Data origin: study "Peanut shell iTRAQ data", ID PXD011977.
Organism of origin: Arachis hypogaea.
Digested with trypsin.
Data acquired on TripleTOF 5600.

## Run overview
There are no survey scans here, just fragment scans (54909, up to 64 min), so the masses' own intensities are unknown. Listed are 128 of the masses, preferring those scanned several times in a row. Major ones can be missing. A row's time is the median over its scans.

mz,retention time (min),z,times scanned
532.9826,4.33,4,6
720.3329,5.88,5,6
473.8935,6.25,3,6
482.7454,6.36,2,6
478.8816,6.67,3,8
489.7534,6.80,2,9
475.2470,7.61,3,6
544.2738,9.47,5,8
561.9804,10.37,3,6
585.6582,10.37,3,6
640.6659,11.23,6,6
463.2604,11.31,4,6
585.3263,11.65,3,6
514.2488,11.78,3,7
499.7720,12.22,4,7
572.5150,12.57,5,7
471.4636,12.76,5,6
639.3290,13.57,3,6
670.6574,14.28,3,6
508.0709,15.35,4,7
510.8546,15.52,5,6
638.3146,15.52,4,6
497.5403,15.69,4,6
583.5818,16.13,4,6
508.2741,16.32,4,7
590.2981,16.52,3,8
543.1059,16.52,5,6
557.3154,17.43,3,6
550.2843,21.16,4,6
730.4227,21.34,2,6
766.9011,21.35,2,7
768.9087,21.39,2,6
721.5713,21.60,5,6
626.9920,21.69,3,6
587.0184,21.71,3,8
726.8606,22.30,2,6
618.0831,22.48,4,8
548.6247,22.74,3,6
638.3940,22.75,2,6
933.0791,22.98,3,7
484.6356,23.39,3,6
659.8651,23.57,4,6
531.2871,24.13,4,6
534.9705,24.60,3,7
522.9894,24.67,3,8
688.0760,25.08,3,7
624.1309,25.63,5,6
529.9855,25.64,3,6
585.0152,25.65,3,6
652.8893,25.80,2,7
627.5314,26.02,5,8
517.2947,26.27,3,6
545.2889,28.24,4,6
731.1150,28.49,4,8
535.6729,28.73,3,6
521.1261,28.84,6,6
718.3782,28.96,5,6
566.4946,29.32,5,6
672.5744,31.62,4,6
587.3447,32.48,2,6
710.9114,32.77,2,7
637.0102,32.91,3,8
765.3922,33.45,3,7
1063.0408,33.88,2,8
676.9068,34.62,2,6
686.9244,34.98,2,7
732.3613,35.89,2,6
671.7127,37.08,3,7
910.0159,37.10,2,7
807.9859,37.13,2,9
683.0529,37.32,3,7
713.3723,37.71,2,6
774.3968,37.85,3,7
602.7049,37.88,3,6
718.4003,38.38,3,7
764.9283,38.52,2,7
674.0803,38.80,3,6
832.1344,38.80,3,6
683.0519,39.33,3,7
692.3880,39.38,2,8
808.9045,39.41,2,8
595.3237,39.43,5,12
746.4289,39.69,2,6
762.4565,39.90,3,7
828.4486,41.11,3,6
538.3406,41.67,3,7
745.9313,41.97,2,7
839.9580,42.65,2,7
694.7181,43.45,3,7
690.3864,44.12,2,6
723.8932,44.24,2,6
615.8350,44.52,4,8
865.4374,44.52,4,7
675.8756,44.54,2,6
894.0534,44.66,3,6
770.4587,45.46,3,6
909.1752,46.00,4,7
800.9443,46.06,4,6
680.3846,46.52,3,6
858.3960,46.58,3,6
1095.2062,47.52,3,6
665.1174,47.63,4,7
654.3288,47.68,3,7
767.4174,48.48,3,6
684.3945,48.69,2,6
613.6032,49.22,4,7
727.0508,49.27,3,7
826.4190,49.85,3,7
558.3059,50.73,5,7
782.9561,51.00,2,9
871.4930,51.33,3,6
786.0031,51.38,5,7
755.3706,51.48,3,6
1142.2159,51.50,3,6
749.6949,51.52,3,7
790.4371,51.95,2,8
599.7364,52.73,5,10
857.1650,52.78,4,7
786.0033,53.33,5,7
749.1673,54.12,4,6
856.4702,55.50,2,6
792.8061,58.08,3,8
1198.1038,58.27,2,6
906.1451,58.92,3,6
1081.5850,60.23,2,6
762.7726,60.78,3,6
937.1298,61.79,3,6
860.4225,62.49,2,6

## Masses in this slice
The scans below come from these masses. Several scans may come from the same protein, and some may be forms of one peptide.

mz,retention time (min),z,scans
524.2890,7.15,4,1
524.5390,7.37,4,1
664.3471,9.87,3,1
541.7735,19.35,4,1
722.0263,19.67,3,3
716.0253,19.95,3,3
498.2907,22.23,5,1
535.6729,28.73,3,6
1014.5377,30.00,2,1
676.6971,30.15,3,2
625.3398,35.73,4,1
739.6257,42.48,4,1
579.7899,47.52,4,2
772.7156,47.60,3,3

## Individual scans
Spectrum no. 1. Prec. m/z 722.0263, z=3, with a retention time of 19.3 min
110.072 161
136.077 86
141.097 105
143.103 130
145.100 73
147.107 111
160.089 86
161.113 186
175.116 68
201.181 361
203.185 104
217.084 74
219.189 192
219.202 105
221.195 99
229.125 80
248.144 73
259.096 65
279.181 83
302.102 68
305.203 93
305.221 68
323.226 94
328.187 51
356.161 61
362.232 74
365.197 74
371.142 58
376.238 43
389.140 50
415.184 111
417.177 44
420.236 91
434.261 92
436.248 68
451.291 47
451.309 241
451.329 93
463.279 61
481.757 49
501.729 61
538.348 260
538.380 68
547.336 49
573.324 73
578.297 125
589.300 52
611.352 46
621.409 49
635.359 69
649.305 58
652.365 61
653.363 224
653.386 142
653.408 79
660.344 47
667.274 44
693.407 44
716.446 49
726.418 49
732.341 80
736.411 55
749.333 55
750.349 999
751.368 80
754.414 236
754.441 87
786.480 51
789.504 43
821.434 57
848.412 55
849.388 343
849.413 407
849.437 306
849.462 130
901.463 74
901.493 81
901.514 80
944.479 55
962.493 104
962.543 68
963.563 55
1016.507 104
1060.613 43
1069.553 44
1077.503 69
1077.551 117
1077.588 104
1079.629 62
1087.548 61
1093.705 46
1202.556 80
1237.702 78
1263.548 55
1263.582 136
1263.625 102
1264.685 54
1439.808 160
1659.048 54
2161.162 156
Peaks accounted for:
451.309,y1 +K[+304.2054]
538.348,y2 +S
653.386,y3 +D
754.414,y4 +T
901.493,y5 +F
1016.507,y6 +D
1087.548,y7 +A
1202.556,y8 +D
362.232,b1 +[+304.2054]-G
463.279,b2 +T
578.297,b3 +D
750.349,b5 +GD
849.437,b6 +V
962.493,b7 +I
1077.551,b8 +D
1263.582,b10 +AD
635.359,y3-H2O
736.411,y4-H2O
1069.553,y7-H2O
732.341,b5-H2O
944.479,b7-H2O
328.187,DVI internal
Call: [+304.2054]-GTDGDVIDADFTDSK[+304.2054]
Probability correct: 99%

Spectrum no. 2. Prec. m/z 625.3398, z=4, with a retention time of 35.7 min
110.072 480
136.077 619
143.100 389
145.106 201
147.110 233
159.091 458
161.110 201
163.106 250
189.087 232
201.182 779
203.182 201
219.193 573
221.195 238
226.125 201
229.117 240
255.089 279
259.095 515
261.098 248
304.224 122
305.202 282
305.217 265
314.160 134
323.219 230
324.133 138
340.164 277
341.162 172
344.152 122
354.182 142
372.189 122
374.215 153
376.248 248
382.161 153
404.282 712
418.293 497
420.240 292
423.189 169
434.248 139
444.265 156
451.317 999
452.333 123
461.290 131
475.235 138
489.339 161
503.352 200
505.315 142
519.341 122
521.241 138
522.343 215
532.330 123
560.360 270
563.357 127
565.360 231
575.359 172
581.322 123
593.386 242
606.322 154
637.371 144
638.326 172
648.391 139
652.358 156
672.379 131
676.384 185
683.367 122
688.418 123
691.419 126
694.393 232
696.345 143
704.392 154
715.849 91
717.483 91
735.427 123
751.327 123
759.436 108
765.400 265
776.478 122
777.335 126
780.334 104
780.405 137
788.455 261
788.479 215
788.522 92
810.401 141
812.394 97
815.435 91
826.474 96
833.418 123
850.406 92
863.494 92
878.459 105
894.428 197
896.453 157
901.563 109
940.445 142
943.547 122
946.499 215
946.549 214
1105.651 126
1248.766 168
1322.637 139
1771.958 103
Peaks accounted for:
451.317,y1 +K[+304.2054]
565.360,y3 +GG
694.393,y4 +E
404.282,b1 +[+304.2054]-V
503.352,b2 +V
560.360,b3 +G
788.479,b5 +ID
901.563,b6 +L
676.384,y4-H2O
878.459,y6-H2O
Call: [+304.2054]-VVGIDLGTTNSAVAAMEGGK[+304.2054]
Probability correct: 90%

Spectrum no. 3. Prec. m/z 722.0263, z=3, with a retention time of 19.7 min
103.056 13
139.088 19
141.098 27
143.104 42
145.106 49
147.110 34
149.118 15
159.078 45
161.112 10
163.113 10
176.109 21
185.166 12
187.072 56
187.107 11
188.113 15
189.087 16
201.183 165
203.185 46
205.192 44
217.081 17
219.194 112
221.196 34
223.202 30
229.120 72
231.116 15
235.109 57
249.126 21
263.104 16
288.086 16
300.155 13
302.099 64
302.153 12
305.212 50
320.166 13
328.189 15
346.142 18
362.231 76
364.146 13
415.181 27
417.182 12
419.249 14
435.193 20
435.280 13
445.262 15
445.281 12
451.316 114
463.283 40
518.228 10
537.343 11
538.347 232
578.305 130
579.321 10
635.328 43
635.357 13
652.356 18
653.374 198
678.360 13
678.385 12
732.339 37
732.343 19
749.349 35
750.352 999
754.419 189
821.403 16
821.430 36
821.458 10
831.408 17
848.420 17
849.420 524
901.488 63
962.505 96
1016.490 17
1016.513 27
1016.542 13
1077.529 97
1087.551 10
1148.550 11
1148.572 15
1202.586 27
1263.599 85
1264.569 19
The same precursor as scan 1 and at about the same time. Recurring here: scan 1's b10, y1, y2, y3, y4, y5, y6 and y7.
Peaks accounted for:
451.316,y1 +K[+304.2054]
538.347,y2 +S
653.374,y3 +D
754.419,y4 +T
901.488,y5 +F
1016.513,y6 +D
1087.551,y7 +A
1202.586,y8 +D
362.231,b1 +[+304.2054]-G
463.283,b2 +T
578.305,b3 +D
635.328,b4 +G
750.352,b5 +D
849.420,b6 +V
962.505,b7 +I
1077.529,b8 +D
1148.572,b9 +A
1263.599,b10 +D
635.357,y3-H2O
732.343,b5-H2O
831.408,b6-H2O
435.280,a2
821.430,a6
189.087,TD-CO internal
217.081,TD internal
263.104,DF internal
300.155,IDA internal
302.099,DAD internal
364.146,DFT internal
415.181,IDAD internal
305.212,whole tag
Call: [+304.2054]-GTDGDVIDADFTDSK[+304.2054]
Probability correct: 99%

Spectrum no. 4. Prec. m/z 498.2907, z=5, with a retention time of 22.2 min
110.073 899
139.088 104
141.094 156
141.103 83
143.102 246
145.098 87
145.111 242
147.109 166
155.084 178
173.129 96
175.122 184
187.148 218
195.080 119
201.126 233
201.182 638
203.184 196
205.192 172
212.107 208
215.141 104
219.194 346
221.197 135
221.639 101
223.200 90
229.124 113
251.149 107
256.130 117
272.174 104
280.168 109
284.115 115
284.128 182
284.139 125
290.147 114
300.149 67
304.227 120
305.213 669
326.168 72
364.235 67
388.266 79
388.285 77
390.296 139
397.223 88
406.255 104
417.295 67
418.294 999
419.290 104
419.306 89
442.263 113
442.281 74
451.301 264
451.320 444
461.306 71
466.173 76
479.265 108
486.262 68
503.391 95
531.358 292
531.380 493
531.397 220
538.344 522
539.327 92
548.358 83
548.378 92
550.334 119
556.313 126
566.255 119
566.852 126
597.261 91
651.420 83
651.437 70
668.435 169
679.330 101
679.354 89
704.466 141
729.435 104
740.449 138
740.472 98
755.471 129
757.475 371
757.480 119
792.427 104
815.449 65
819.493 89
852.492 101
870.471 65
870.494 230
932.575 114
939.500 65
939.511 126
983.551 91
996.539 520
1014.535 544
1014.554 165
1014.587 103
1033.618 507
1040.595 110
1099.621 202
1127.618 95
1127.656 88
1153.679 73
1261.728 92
Peaks accounted for:
451.320,y1 +K[+304.2054]
548.378,y2 +P
704.466,y3 +R
819.493,y4 +D
932.575,y5 +L
1033.618,y6 +T
566.852,y7++ +V
1261.728,y8 +E
418.294,b1 +[+304.2054]-L
531.380,b2 +L
668.435,b3 +H
755.471,b4 +S
870.494,b5 +D
479.265,b6++ +S
1014.554,b7 +G
1127.618,b8 +I
852.492,b5-H2O
939.511,b6-H2O
996.539,b7-H2O
390.296,a1
503.391,a2
486.262,TLDR internal
110.073,Imm-H
305.213,whole tag
Call: [+304.2054]-LLHSDSGIVEVTLDRPK[+304.2054]
Probability correct: 99%

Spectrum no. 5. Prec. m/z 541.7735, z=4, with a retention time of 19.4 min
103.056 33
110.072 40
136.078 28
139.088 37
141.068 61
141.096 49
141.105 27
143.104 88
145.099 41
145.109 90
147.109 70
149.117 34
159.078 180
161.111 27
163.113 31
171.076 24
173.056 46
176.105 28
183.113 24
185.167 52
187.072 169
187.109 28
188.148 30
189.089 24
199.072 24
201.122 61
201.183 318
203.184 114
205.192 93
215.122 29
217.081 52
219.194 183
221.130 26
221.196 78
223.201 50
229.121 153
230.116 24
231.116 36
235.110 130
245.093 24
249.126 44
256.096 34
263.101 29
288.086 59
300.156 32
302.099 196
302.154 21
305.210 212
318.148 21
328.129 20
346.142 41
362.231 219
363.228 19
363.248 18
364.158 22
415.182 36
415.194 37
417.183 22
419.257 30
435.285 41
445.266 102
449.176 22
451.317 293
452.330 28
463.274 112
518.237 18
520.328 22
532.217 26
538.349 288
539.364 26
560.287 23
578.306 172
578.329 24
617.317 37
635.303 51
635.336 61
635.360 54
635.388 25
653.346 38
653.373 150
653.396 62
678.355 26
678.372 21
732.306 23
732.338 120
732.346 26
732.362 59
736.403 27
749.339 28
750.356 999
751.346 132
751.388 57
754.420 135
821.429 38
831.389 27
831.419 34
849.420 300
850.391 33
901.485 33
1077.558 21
Same neutral mass as scan 1, in a different charge state and at about the same time. The peaks in common include scan 1's b3, b5, b6, y1, y2, y3, y4 and y5.
Peaks accounted for:
451.317,y1 +K[+304.2054]
538.349,y2 +S
653.373,y3 +D
754.420,y4 +T
901.485,y5 +F
362.231,b1 +[+304.2054]-G
463.274,b2 +T
578.306,b3 +D
635.336,b4 +G
750.356,b5 +D
849.420,b6 +V
520.328,y2-H2O
635.360,y3-H2O
736.403,y4-H2O
445.266,b2-H2O
560.287,b3-H2O
617.317,b4-H2O
732.346,b5-H2O
831.419,b6-H2O
435.285,a2
821.429,a6
173.056,DG internal
187.072,DA internal
199.072,TD-H2O internal
217.081,TD internal
263.101,DF internal
300.156,IDA internal
302.099,DAD internal
415.182,IDAD internal
305.210,whole tag
Call: [+304.2054]-GTDGDVIDADFTDSK[+304.2054]
Probability correct: 99%

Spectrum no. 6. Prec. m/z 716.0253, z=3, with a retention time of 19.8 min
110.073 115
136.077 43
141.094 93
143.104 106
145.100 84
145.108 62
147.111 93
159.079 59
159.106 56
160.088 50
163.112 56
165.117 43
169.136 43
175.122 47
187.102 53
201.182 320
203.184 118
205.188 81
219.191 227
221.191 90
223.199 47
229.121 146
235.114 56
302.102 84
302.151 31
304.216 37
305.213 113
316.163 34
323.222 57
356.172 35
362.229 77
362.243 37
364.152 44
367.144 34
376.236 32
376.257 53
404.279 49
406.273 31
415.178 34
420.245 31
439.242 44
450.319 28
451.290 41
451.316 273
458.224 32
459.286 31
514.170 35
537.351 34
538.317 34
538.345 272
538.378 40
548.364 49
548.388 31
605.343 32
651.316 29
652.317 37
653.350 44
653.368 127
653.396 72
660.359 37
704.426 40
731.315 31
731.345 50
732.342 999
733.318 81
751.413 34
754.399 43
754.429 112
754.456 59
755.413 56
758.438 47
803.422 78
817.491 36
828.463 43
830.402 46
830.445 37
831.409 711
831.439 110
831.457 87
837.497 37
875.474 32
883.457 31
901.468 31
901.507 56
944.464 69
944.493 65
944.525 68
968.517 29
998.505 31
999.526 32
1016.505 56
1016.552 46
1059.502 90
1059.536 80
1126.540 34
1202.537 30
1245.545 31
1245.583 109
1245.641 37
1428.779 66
Peaks accounted for:
451.316,y1 +K[+304.2054]
538.345,y2 +S
653.368,y3 +D
754.429,y4 +T
901.507,y5 +F
1016.505,y6 +D
362.229,b1 +[+304.2054]-G
732.342,b5
831.409,b6 +V
944.493,b7 +I
1059.536,b8 +D
1245.583,b10 +AD
998.505,y6-H2O
415.178,IDAD internal
305.213,whole tag
Call: [+304.2054]-GTD[-18.0106]GDVIDADFTDSK[+304.2054]
Probability correct: 35%
Competing matches: [+304.2054]-GTDGD[-18.0106]VIDADFTDSK[+304.2054] (30%); [+304.2054]-GT[-18.0106]DGDVIDADFTDSK[+304.2054] (20%)
Too few site-determining ions to place the modification firmly.

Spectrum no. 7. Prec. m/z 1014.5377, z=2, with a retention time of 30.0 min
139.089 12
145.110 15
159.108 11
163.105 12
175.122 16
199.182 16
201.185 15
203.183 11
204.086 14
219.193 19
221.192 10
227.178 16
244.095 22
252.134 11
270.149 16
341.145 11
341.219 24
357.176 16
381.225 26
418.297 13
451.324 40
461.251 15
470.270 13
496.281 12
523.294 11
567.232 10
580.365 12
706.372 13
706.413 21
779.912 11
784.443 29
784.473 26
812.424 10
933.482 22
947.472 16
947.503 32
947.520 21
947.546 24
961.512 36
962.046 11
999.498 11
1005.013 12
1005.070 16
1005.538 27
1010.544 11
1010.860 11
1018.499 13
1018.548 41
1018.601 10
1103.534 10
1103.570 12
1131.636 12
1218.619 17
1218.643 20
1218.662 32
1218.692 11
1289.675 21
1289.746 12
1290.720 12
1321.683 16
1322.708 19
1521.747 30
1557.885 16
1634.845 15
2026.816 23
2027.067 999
Peaks accounted for:
451.324,y1 +K[+304.2054]
580.365,y2 +E
784.443,y4 +GF
947.520,y5 +Y
1018.548,y6 +A
1131.636,y7 +L
1218.662,y8 +S
779.912,y12++
227.178,b2 +II
341.219,b3 +N
470.270,b4 +E
1010.544,b10
199.182,a2
1005.538,precursor-H2O++
Call: IINEPTAASLAYGFEK[+304.2054]
Probability correct: 90%

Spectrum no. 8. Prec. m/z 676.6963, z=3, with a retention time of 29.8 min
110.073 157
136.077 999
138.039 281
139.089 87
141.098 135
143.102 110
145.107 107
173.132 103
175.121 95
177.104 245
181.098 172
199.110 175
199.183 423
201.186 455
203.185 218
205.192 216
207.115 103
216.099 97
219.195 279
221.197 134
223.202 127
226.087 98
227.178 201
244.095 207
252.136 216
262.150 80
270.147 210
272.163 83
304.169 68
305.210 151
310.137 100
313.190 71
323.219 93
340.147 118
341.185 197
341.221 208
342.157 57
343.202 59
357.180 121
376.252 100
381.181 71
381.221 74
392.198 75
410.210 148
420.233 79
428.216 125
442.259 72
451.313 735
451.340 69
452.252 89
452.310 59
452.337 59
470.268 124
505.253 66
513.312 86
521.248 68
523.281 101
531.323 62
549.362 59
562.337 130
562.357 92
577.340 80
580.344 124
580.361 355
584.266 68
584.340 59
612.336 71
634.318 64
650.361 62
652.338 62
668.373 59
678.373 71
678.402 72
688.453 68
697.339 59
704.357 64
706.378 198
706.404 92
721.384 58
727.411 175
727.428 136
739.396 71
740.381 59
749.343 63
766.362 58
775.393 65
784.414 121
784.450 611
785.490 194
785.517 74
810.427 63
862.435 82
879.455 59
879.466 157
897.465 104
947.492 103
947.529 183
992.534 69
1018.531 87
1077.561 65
Same neutral mass as scan 7, at another charge and at about the same time. Shared peaks include scan 7's b2, b3, b4, y1, y2, y4 and y5.
Peaks accounted for:
451.313,y1 +K[+304.2054]
580.361,y2 +E
727.428,y3 +F
784.450,y4 +G
947.529,y5 +Y
227.178,b2 +II
341.221,b3 +N
470.268,b4 +E
668.373,b6 +PT
739.396,b7 +A
810.427,b8 +A
897.465,b9 +S
562.357,y2-H2O
452.252,b4-H2O
650.361,b6-H2O
721.384,b7-H2O
879.455,b9-H2O
992.534,b10-H2O
199.183,a2
252.136,PTA-H2O internal
270.147,PTA internal
272.163,ASL internal
357.180,INE internal
428.216,PTAAS internal
136.077,Imm-Y
Call: IINEPTAASLAYGFEK[+304.2054]
Probability correct: 99%

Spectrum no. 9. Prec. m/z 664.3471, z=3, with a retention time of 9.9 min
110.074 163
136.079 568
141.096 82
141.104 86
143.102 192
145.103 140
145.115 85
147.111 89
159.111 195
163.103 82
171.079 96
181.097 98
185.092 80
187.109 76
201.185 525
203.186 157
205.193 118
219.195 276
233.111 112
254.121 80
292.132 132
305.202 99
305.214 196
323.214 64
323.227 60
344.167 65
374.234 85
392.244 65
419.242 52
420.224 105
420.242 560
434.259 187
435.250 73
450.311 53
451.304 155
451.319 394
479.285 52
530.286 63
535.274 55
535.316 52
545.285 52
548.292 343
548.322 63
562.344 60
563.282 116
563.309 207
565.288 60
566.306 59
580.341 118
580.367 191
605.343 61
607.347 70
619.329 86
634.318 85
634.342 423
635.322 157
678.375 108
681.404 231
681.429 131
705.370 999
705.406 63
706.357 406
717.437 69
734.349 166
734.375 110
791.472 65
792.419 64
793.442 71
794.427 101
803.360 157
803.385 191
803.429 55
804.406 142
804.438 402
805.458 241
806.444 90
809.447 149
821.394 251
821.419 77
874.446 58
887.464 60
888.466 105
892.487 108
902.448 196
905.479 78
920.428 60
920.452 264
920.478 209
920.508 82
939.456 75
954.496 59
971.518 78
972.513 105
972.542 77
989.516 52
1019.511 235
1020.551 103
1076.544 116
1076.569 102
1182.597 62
Peaks accounted for:
451.319,y1 +K[+304.2054]
580.367,y2 +E
681.404,y3 +T
972.542,y5 +YQ
420.242,b1 +[+304.2054]-N[+0.9840]
548.292,b2 +Q
619.329,b3 +A
734.349,b4 +D
821.394,b5 +S
920.452,b6 +V
1019.511,b7 +V
1182.597,b8 +Y
562.344,y2-H2O
791.472,y4-H2O
530.286,b2-H2O
803.385,b5-H2O
902.448,b6-H2O
392.244,a1
305.214,whole tag
Call: [+304.2054]-N[+0.9840]QADSVVYQTEK[+304.2054]
Probability correct: 99%

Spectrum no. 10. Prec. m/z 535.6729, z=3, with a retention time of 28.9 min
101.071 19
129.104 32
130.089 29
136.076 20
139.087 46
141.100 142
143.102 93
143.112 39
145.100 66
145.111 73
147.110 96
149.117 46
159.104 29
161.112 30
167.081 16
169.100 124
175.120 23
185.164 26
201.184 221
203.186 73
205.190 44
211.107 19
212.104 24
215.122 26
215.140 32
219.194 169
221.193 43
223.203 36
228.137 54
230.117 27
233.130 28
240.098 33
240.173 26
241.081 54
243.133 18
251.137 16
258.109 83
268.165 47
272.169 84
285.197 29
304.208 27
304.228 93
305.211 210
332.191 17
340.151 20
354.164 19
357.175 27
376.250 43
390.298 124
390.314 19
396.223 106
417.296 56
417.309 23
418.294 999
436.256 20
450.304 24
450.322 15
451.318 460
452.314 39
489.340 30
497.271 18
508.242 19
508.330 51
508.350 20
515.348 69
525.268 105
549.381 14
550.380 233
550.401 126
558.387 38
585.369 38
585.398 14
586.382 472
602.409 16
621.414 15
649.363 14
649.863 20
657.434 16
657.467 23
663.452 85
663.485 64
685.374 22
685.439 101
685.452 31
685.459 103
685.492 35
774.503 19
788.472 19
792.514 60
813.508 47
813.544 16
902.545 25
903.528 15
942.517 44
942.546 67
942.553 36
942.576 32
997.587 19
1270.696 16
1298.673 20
Peaks accounted for:
451.318,y1 +K[+304.2054]
550.380,y2 +V
792.514,y4 +EL
418.294,b1 +[+304.2054]-I
515.348,b2 +P
586.382,b3 +A
685.452,b4 +V
813.508,b5 +Q
942.553,b6 +E
774.503,y4-H2O
902.545,y5-H2O
903.528,y5-NH3
585.369,y8-H2O++
390.298,a1
558.387,a3
268.165,PAV internal
357.175,VQE internal
396.223,PAVQ internal
525.268,PAVQE internal
101.071,Imm-Q
305.211,whole tag
Call: [+304.2054]-IPAVQELVK[+304.2054]
Probability correct: 99%

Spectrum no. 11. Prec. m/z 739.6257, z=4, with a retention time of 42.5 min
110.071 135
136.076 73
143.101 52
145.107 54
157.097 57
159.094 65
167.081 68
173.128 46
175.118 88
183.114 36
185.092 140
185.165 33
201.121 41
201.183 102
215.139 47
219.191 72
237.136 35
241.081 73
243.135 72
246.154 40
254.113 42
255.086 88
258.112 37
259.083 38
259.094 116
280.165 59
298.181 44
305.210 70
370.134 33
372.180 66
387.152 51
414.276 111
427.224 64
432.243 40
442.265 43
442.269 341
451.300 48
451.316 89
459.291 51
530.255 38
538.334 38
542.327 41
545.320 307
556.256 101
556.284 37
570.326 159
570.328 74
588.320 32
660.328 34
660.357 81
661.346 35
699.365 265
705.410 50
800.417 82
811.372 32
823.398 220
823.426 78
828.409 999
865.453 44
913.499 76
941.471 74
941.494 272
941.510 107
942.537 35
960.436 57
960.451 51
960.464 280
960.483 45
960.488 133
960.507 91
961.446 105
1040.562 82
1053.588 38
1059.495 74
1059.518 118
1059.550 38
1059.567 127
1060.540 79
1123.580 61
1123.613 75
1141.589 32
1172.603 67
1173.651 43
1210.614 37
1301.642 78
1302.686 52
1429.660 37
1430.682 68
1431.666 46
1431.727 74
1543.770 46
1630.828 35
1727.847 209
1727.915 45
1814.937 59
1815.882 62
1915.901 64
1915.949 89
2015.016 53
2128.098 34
Peaks accounted for:
175.118,y1 +R
246.154,y2 +A
432.243,y3 +W
545.320,y4 +L
660.357,y5 +D
823.398,y6 +Y
960.464,y7 +H
1059.550,y8 +V
1172.603,y9 +I
1301.642,y10 +E
1430.682,y11 +E
1543.770,y12 +L
1630.828,y13 +S
1727.847,y14 +P
1814.937,y15 +S
1915.949,y16 +T
2015.016,y17 +V
2128.098,y18 +L
442.269,b1 +[+304.2054]-H
570.328,b2 +Q
699.365,b3 +E
828.409,b4 +E
941.494,b5 +L
1040.562,b6 +V
1141.589,b7 +T
811.372,b4-NH3
1123.613,b7-H2O
1210.614,b8-H2O
414.276,a1
542.327,a2
800.417,a4
913.499,a5
157.097,SP-CO internal
167.081,SP-H2O internal
173.128,VT-CO internal
185.092,SP internal
201.121,VT internal
215.139,EL-CO internal
243.135,EL internal
387.152,QEE internal
556.256,PSLEE internal
110.071,Imm-H
136.076,Imm-Y
159.094,Imm-W
305.210,whole tag
Call: [+304.2054]-HQEELVTSPSLEEIVHYDLWAR
Probability correct: 99%

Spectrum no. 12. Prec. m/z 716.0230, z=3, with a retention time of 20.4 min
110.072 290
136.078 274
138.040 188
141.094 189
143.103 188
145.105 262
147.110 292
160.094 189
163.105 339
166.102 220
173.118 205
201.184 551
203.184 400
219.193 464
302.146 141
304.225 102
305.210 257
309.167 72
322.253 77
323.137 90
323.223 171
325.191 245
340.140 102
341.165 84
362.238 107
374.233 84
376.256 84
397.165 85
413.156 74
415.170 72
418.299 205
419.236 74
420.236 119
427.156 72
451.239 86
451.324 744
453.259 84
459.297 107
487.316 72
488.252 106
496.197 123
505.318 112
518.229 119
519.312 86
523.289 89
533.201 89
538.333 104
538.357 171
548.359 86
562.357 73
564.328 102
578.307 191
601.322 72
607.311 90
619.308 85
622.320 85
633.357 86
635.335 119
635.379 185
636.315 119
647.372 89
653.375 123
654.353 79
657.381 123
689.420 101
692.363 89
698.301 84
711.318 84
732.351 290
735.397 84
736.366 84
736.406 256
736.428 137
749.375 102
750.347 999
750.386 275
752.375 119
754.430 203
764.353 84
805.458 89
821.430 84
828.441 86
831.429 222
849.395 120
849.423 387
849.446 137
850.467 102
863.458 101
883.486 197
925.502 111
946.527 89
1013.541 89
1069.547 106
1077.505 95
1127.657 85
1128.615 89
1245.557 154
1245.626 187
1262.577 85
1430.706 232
Against scan 1, this peptide measures about 18.01 Da lighter. Recurring here: scan 1's b1, b3, b5, b6, y2 and y3. Shifted by that mass: scan 1's y4 to 736.406, y5 to 883.486, y7 to 1069.547.
Peaks accounted for:
451.324,y1 +K[+304.2054]
538.357,y2 +S
653.375,y3 +D
736.406,y4 +T[-18.0106]
883.486,y5 +F
1069.547,y7 +AD
362.238,b1 +[+304.2054]-G
578.307,b3 +TD
635.335,b4 +G
750.347,b5 +D
849.423,b6 +V
732.351,b5-H2O
831.429,b6-H2O
821.430,a6
Call: [+304.2054]-GTDGDVIDADFT[-18.0106]DSK[+304.2054]
Probability correct: 60%
Competing matches: [+304.2054]-GTDGDVIDAD[-18.0106]FTDSK[+304.2054] (20%); [+304.2054]-GTDGDVID[-18.0106]ADFTDSK[+304.2054] (5%)
Too few site-determining ions to place the modification firmly.

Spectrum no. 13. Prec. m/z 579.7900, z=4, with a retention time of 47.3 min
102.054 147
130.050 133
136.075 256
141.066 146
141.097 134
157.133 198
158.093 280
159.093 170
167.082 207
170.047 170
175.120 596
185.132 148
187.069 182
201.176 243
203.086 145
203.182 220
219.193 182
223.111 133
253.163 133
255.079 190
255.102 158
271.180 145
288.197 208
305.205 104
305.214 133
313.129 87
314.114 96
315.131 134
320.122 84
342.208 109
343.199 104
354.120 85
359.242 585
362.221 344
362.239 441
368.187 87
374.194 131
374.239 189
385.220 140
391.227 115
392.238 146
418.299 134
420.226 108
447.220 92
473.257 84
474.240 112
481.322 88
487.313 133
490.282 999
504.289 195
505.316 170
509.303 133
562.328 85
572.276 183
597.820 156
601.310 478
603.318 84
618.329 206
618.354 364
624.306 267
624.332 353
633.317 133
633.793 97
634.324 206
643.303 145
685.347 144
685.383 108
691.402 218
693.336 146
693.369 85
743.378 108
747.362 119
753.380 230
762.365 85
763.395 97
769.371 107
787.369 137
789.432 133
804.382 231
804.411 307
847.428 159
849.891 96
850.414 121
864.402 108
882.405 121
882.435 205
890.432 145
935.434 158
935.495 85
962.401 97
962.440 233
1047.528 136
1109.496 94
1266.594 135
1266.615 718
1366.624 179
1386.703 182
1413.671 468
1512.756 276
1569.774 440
Peaks accounted for:
175.120,y1 +R
359.242,y3 +AL
490.282,y4 +M
618.329,y5 +Q
374.194,y6++ +E
804.411,y7 +G
362.239,b1 +[+304.2054]-G
509.303,b2 +F
624.332,b3 +D
753.380,b4 +E
882.405,b5 +E
1266.615,b8 +IRD
1413.671,b9 +F
1512.756,b10 +V
1569.774,b11 +G
158.093,y1-NH3
271.180,y2-NH3
342.208,y3-NH3
473.257,y4-NH3
601.310,y5-NH3
787.369,y7-NH3
864.402,b5-H2O
315.131,GEQ internal
385.220,IRD internal
102.054,Imm-E
305.214,whole tag
Call: [+304.2054]-GFDEEIRDFVGEQMALR
Probability correct: 99%

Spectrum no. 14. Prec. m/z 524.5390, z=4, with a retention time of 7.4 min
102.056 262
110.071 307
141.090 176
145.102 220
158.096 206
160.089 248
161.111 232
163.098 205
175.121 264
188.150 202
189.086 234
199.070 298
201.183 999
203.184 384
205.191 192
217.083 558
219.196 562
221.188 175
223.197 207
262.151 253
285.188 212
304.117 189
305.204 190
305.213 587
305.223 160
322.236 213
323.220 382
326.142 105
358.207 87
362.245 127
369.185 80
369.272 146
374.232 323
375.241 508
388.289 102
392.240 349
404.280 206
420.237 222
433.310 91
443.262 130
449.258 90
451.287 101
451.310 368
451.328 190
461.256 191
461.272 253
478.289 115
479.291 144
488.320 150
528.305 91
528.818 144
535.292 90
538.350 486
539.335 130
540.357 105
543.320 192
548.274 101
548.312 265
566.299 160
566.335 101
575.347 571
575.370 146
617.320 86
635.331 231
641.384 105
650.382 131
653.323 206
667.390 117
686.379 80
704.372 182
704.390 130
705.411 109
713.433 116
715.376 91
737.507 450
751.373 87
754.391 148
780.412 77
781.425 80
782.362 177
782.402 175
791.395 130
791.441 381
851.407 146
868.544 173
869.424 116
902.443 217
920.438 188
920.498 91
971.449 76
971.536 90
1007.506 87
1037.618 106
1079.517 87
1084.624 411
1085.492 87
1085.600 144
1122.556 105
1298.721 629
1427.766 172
Peaks accounted for:
451.310,y1 +K[+304.2054]
538.350,y2 +S
667.390,y3 +E
737.507,b1 +[+304.2054]-K[+304.2054]
868.544,b2 +M
478.289,b3++ +S
1084.624,b4 +E
1298.721,b6 +VD
1427.766,b7 +E
1122.556,y7-NH3
102.056,Imm-E
305.213,whole tag
Call: [+304.2054]-K[+304.2054]MSEVDEESK[+304.2054] isolated at M+1
Probability correct: 90%

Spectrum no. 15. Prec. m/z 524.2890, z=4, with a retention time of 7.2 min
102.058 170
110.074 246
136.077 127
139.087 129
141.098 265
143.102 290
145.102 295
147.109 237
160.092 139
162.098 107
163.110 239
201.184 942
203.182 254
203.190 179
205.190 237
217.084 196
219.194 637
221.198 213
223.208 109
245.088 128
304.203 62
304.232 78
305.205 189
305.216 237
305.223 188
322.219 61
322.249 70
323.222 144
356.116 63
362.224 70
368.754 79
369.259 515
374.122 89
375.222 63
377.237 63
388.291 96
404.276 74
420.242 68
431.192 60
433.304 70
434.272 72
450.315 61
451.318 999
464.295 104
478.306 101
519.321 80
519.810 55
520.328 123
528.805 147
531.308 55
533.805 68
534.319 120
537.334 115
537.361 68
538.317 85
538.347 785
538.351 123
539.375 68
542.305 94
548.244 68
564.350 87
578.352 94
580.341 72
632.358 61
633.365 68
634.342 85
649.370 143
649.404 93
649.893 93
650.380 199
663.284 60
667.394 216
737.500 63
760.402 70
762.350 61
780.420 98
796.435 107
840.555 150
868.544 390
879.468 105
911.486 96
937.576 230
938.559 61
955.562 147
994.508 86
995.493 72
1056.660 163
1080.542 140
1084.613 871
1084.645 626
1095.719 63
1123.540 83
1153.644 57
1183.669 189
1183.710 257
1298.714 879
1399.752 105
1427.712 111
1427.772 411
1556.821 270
Peaks accounted for:
451.318,y1 +K[+304.2054]
538.351,y2 +S
667.394,y3 +E
796.435,y4 +E
737.500,b1 +[+304.2054]-K[+304.2054]
369.259,b1++
868.544,b2 +M
1084.613,b4 +SE
1183.710,b5 +V
1298.714,b6 +D
1427.772,b7 +E
1556.821,b8 +E
433.304,y1-H2O
649.370,y3-H2O
937.576,b3-H2O
938.559,b3-NH3
533.805,b4-H2O++
840.555,a2
374.122,DEE internal
Call: [+304.2054]-K[+304.2054]MSEVDEESK[+304.2054]
Probability correct: 99%

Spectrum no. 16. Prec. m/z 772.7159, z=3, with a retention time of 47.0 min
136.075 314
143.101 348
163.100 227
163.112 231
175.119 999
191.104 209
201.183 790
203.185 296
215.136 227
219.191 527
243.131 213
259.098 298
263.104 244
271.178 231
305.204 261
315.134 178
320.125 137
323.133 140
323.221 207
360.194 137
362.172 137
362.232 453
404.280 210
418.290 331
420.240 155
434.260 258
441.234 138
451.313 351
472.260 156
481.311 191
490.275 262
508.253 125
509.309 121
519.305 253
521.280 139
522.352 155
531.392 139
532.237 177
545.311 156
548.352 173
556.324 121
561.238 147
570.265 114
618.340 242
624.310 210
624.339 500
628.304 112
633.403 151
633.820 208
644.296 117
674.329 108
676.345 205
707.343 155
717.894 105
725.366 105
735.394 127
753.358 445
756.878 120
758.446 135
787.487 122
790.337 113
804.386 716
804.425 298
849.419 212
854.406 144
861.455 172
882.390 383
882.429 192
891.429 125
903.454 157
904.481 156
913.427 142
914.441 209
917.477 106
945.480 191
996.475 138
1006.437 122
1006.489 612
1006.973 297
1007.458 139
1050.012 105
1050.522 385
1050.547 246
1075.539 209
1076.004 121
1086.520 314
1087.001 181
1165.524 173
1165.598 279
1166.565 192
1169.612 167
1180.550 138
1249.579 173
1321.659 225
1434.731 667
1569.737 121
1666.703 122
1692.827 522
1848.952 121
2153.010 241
Same neutral mass as scan 13, in a different charge state and at about the same time. The peaks in common include that scan's b1, b2, b3, y1, y4 and y5.
Peaks accounted for:
175.119,y1 +R
490.275,y4 +MAL
618.340,y5 +Q
804.386,y7 +GE
903.454,y8 +V
1050.547,y9 +F
1321.659,y11 +RD
1434.731,y12 +I
1692.827,y14 +EE
362.232,b1 +[+304.2054]-G
509.309,b2 +F
624.339,b3 +D
753.358,b4 +E
882.429,b5 +E
633.820,b8++ +IRD
707.343,b9++ +F
756.878,b10++ +V
271.178,y2-NH3
1249.579,b8-NH3
1006.489,b15-NH3++
481.311,a2
Call: [+304.2054]-GFDEEIRDFVGEQMALR
Probability correct: 99%

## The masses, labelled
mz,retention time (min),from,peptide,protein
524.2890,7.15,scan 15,[+304.2054]-K[+304.2054]MSEVDEESK[+304.2054],Uncharacterized protein (A0A444ZC42)
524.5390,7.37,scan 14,[+304.2054]-K[+304.2054]MSEVDEESK[+304.2054] isolated at M+1,Uncharacterized protein (A0A444ZC42)
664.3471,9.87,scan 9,[+304.2054]-N[+0.9840]QADSVVYQTEK[+304.2054],Uncharacterized protein (A0A444ZC42)
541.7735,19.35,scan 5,[+304.2054]-GTDGDVIDADFTDSK[+304.2054],Uncharacterized protein (A0A444ZC42)
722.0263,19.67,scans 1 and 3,[+304.2054]-GTDGDVIDADFTDSK[+304.2054],Uncharacterized protein (A0A444ZC42)
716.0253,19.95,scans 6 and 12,[+304.2054]-GTDGDVIDADFT[-18.0106]DSK[+304.2054] (site uncertain),Uncharacterized protein (A0A444ZC42)
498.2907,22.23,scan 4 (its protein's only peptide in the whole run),[+304.2054]-LLHSDSGIVEVTLDRPK[+304.2054],Methylglutaconyl-CoA hydratase (A0A444WUL5) (rests on one peptide)
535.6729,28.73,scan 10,[+304.2054]-IPAVQELVK[+304.2054],Uncharacterized protein (A0A444ZC42)
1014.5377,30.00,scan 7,IINEPTAASLAYGFEK[+304.2054],Uncharacterized protein (A0A444ZC42)
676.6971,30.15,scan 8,IINEPTAASLAYGFEK[+304.2054],Uncharacterized protein (A0A444ZC42)
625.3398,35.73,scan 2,[+304.2054]-VVGIDLGTTNSAVAAMEGGK[+304.2054],Uncharacterized protein (A0A444ZC42)
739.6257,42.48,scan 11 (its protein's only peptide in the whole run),[+304.2054]-HQEELVTSPSLEEIVHYDLWAR,1-deoxy-D-xylulose-5-phosphate reductoisomerase (A0A445EQ23) (rests on one peptide)
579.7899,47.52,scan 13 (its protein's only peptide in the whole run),[+304.2054]-GFDEEIRDFVGEQMALR,Glutathione reductase (A0A444YGG9) (rests on one peptide)
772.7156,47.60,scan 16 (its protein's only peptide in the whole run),[+304.2054]-GFDEEIRDFVGEQMALR,Glutathione reductase (A0A444YGG9) (rests on one peptide)

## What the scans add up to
- Scans 1, 2, 3, 5, 6, 7, 8, 9, 10, 12, 14 and 15: 6 peptides of Uncharacterized protein (Ahy_B04g069270, A0A444ZC42). These scans cover residues 71-90, 143-152, 235-250, 408-416, 599-610 and 690-704 of its 842 residues.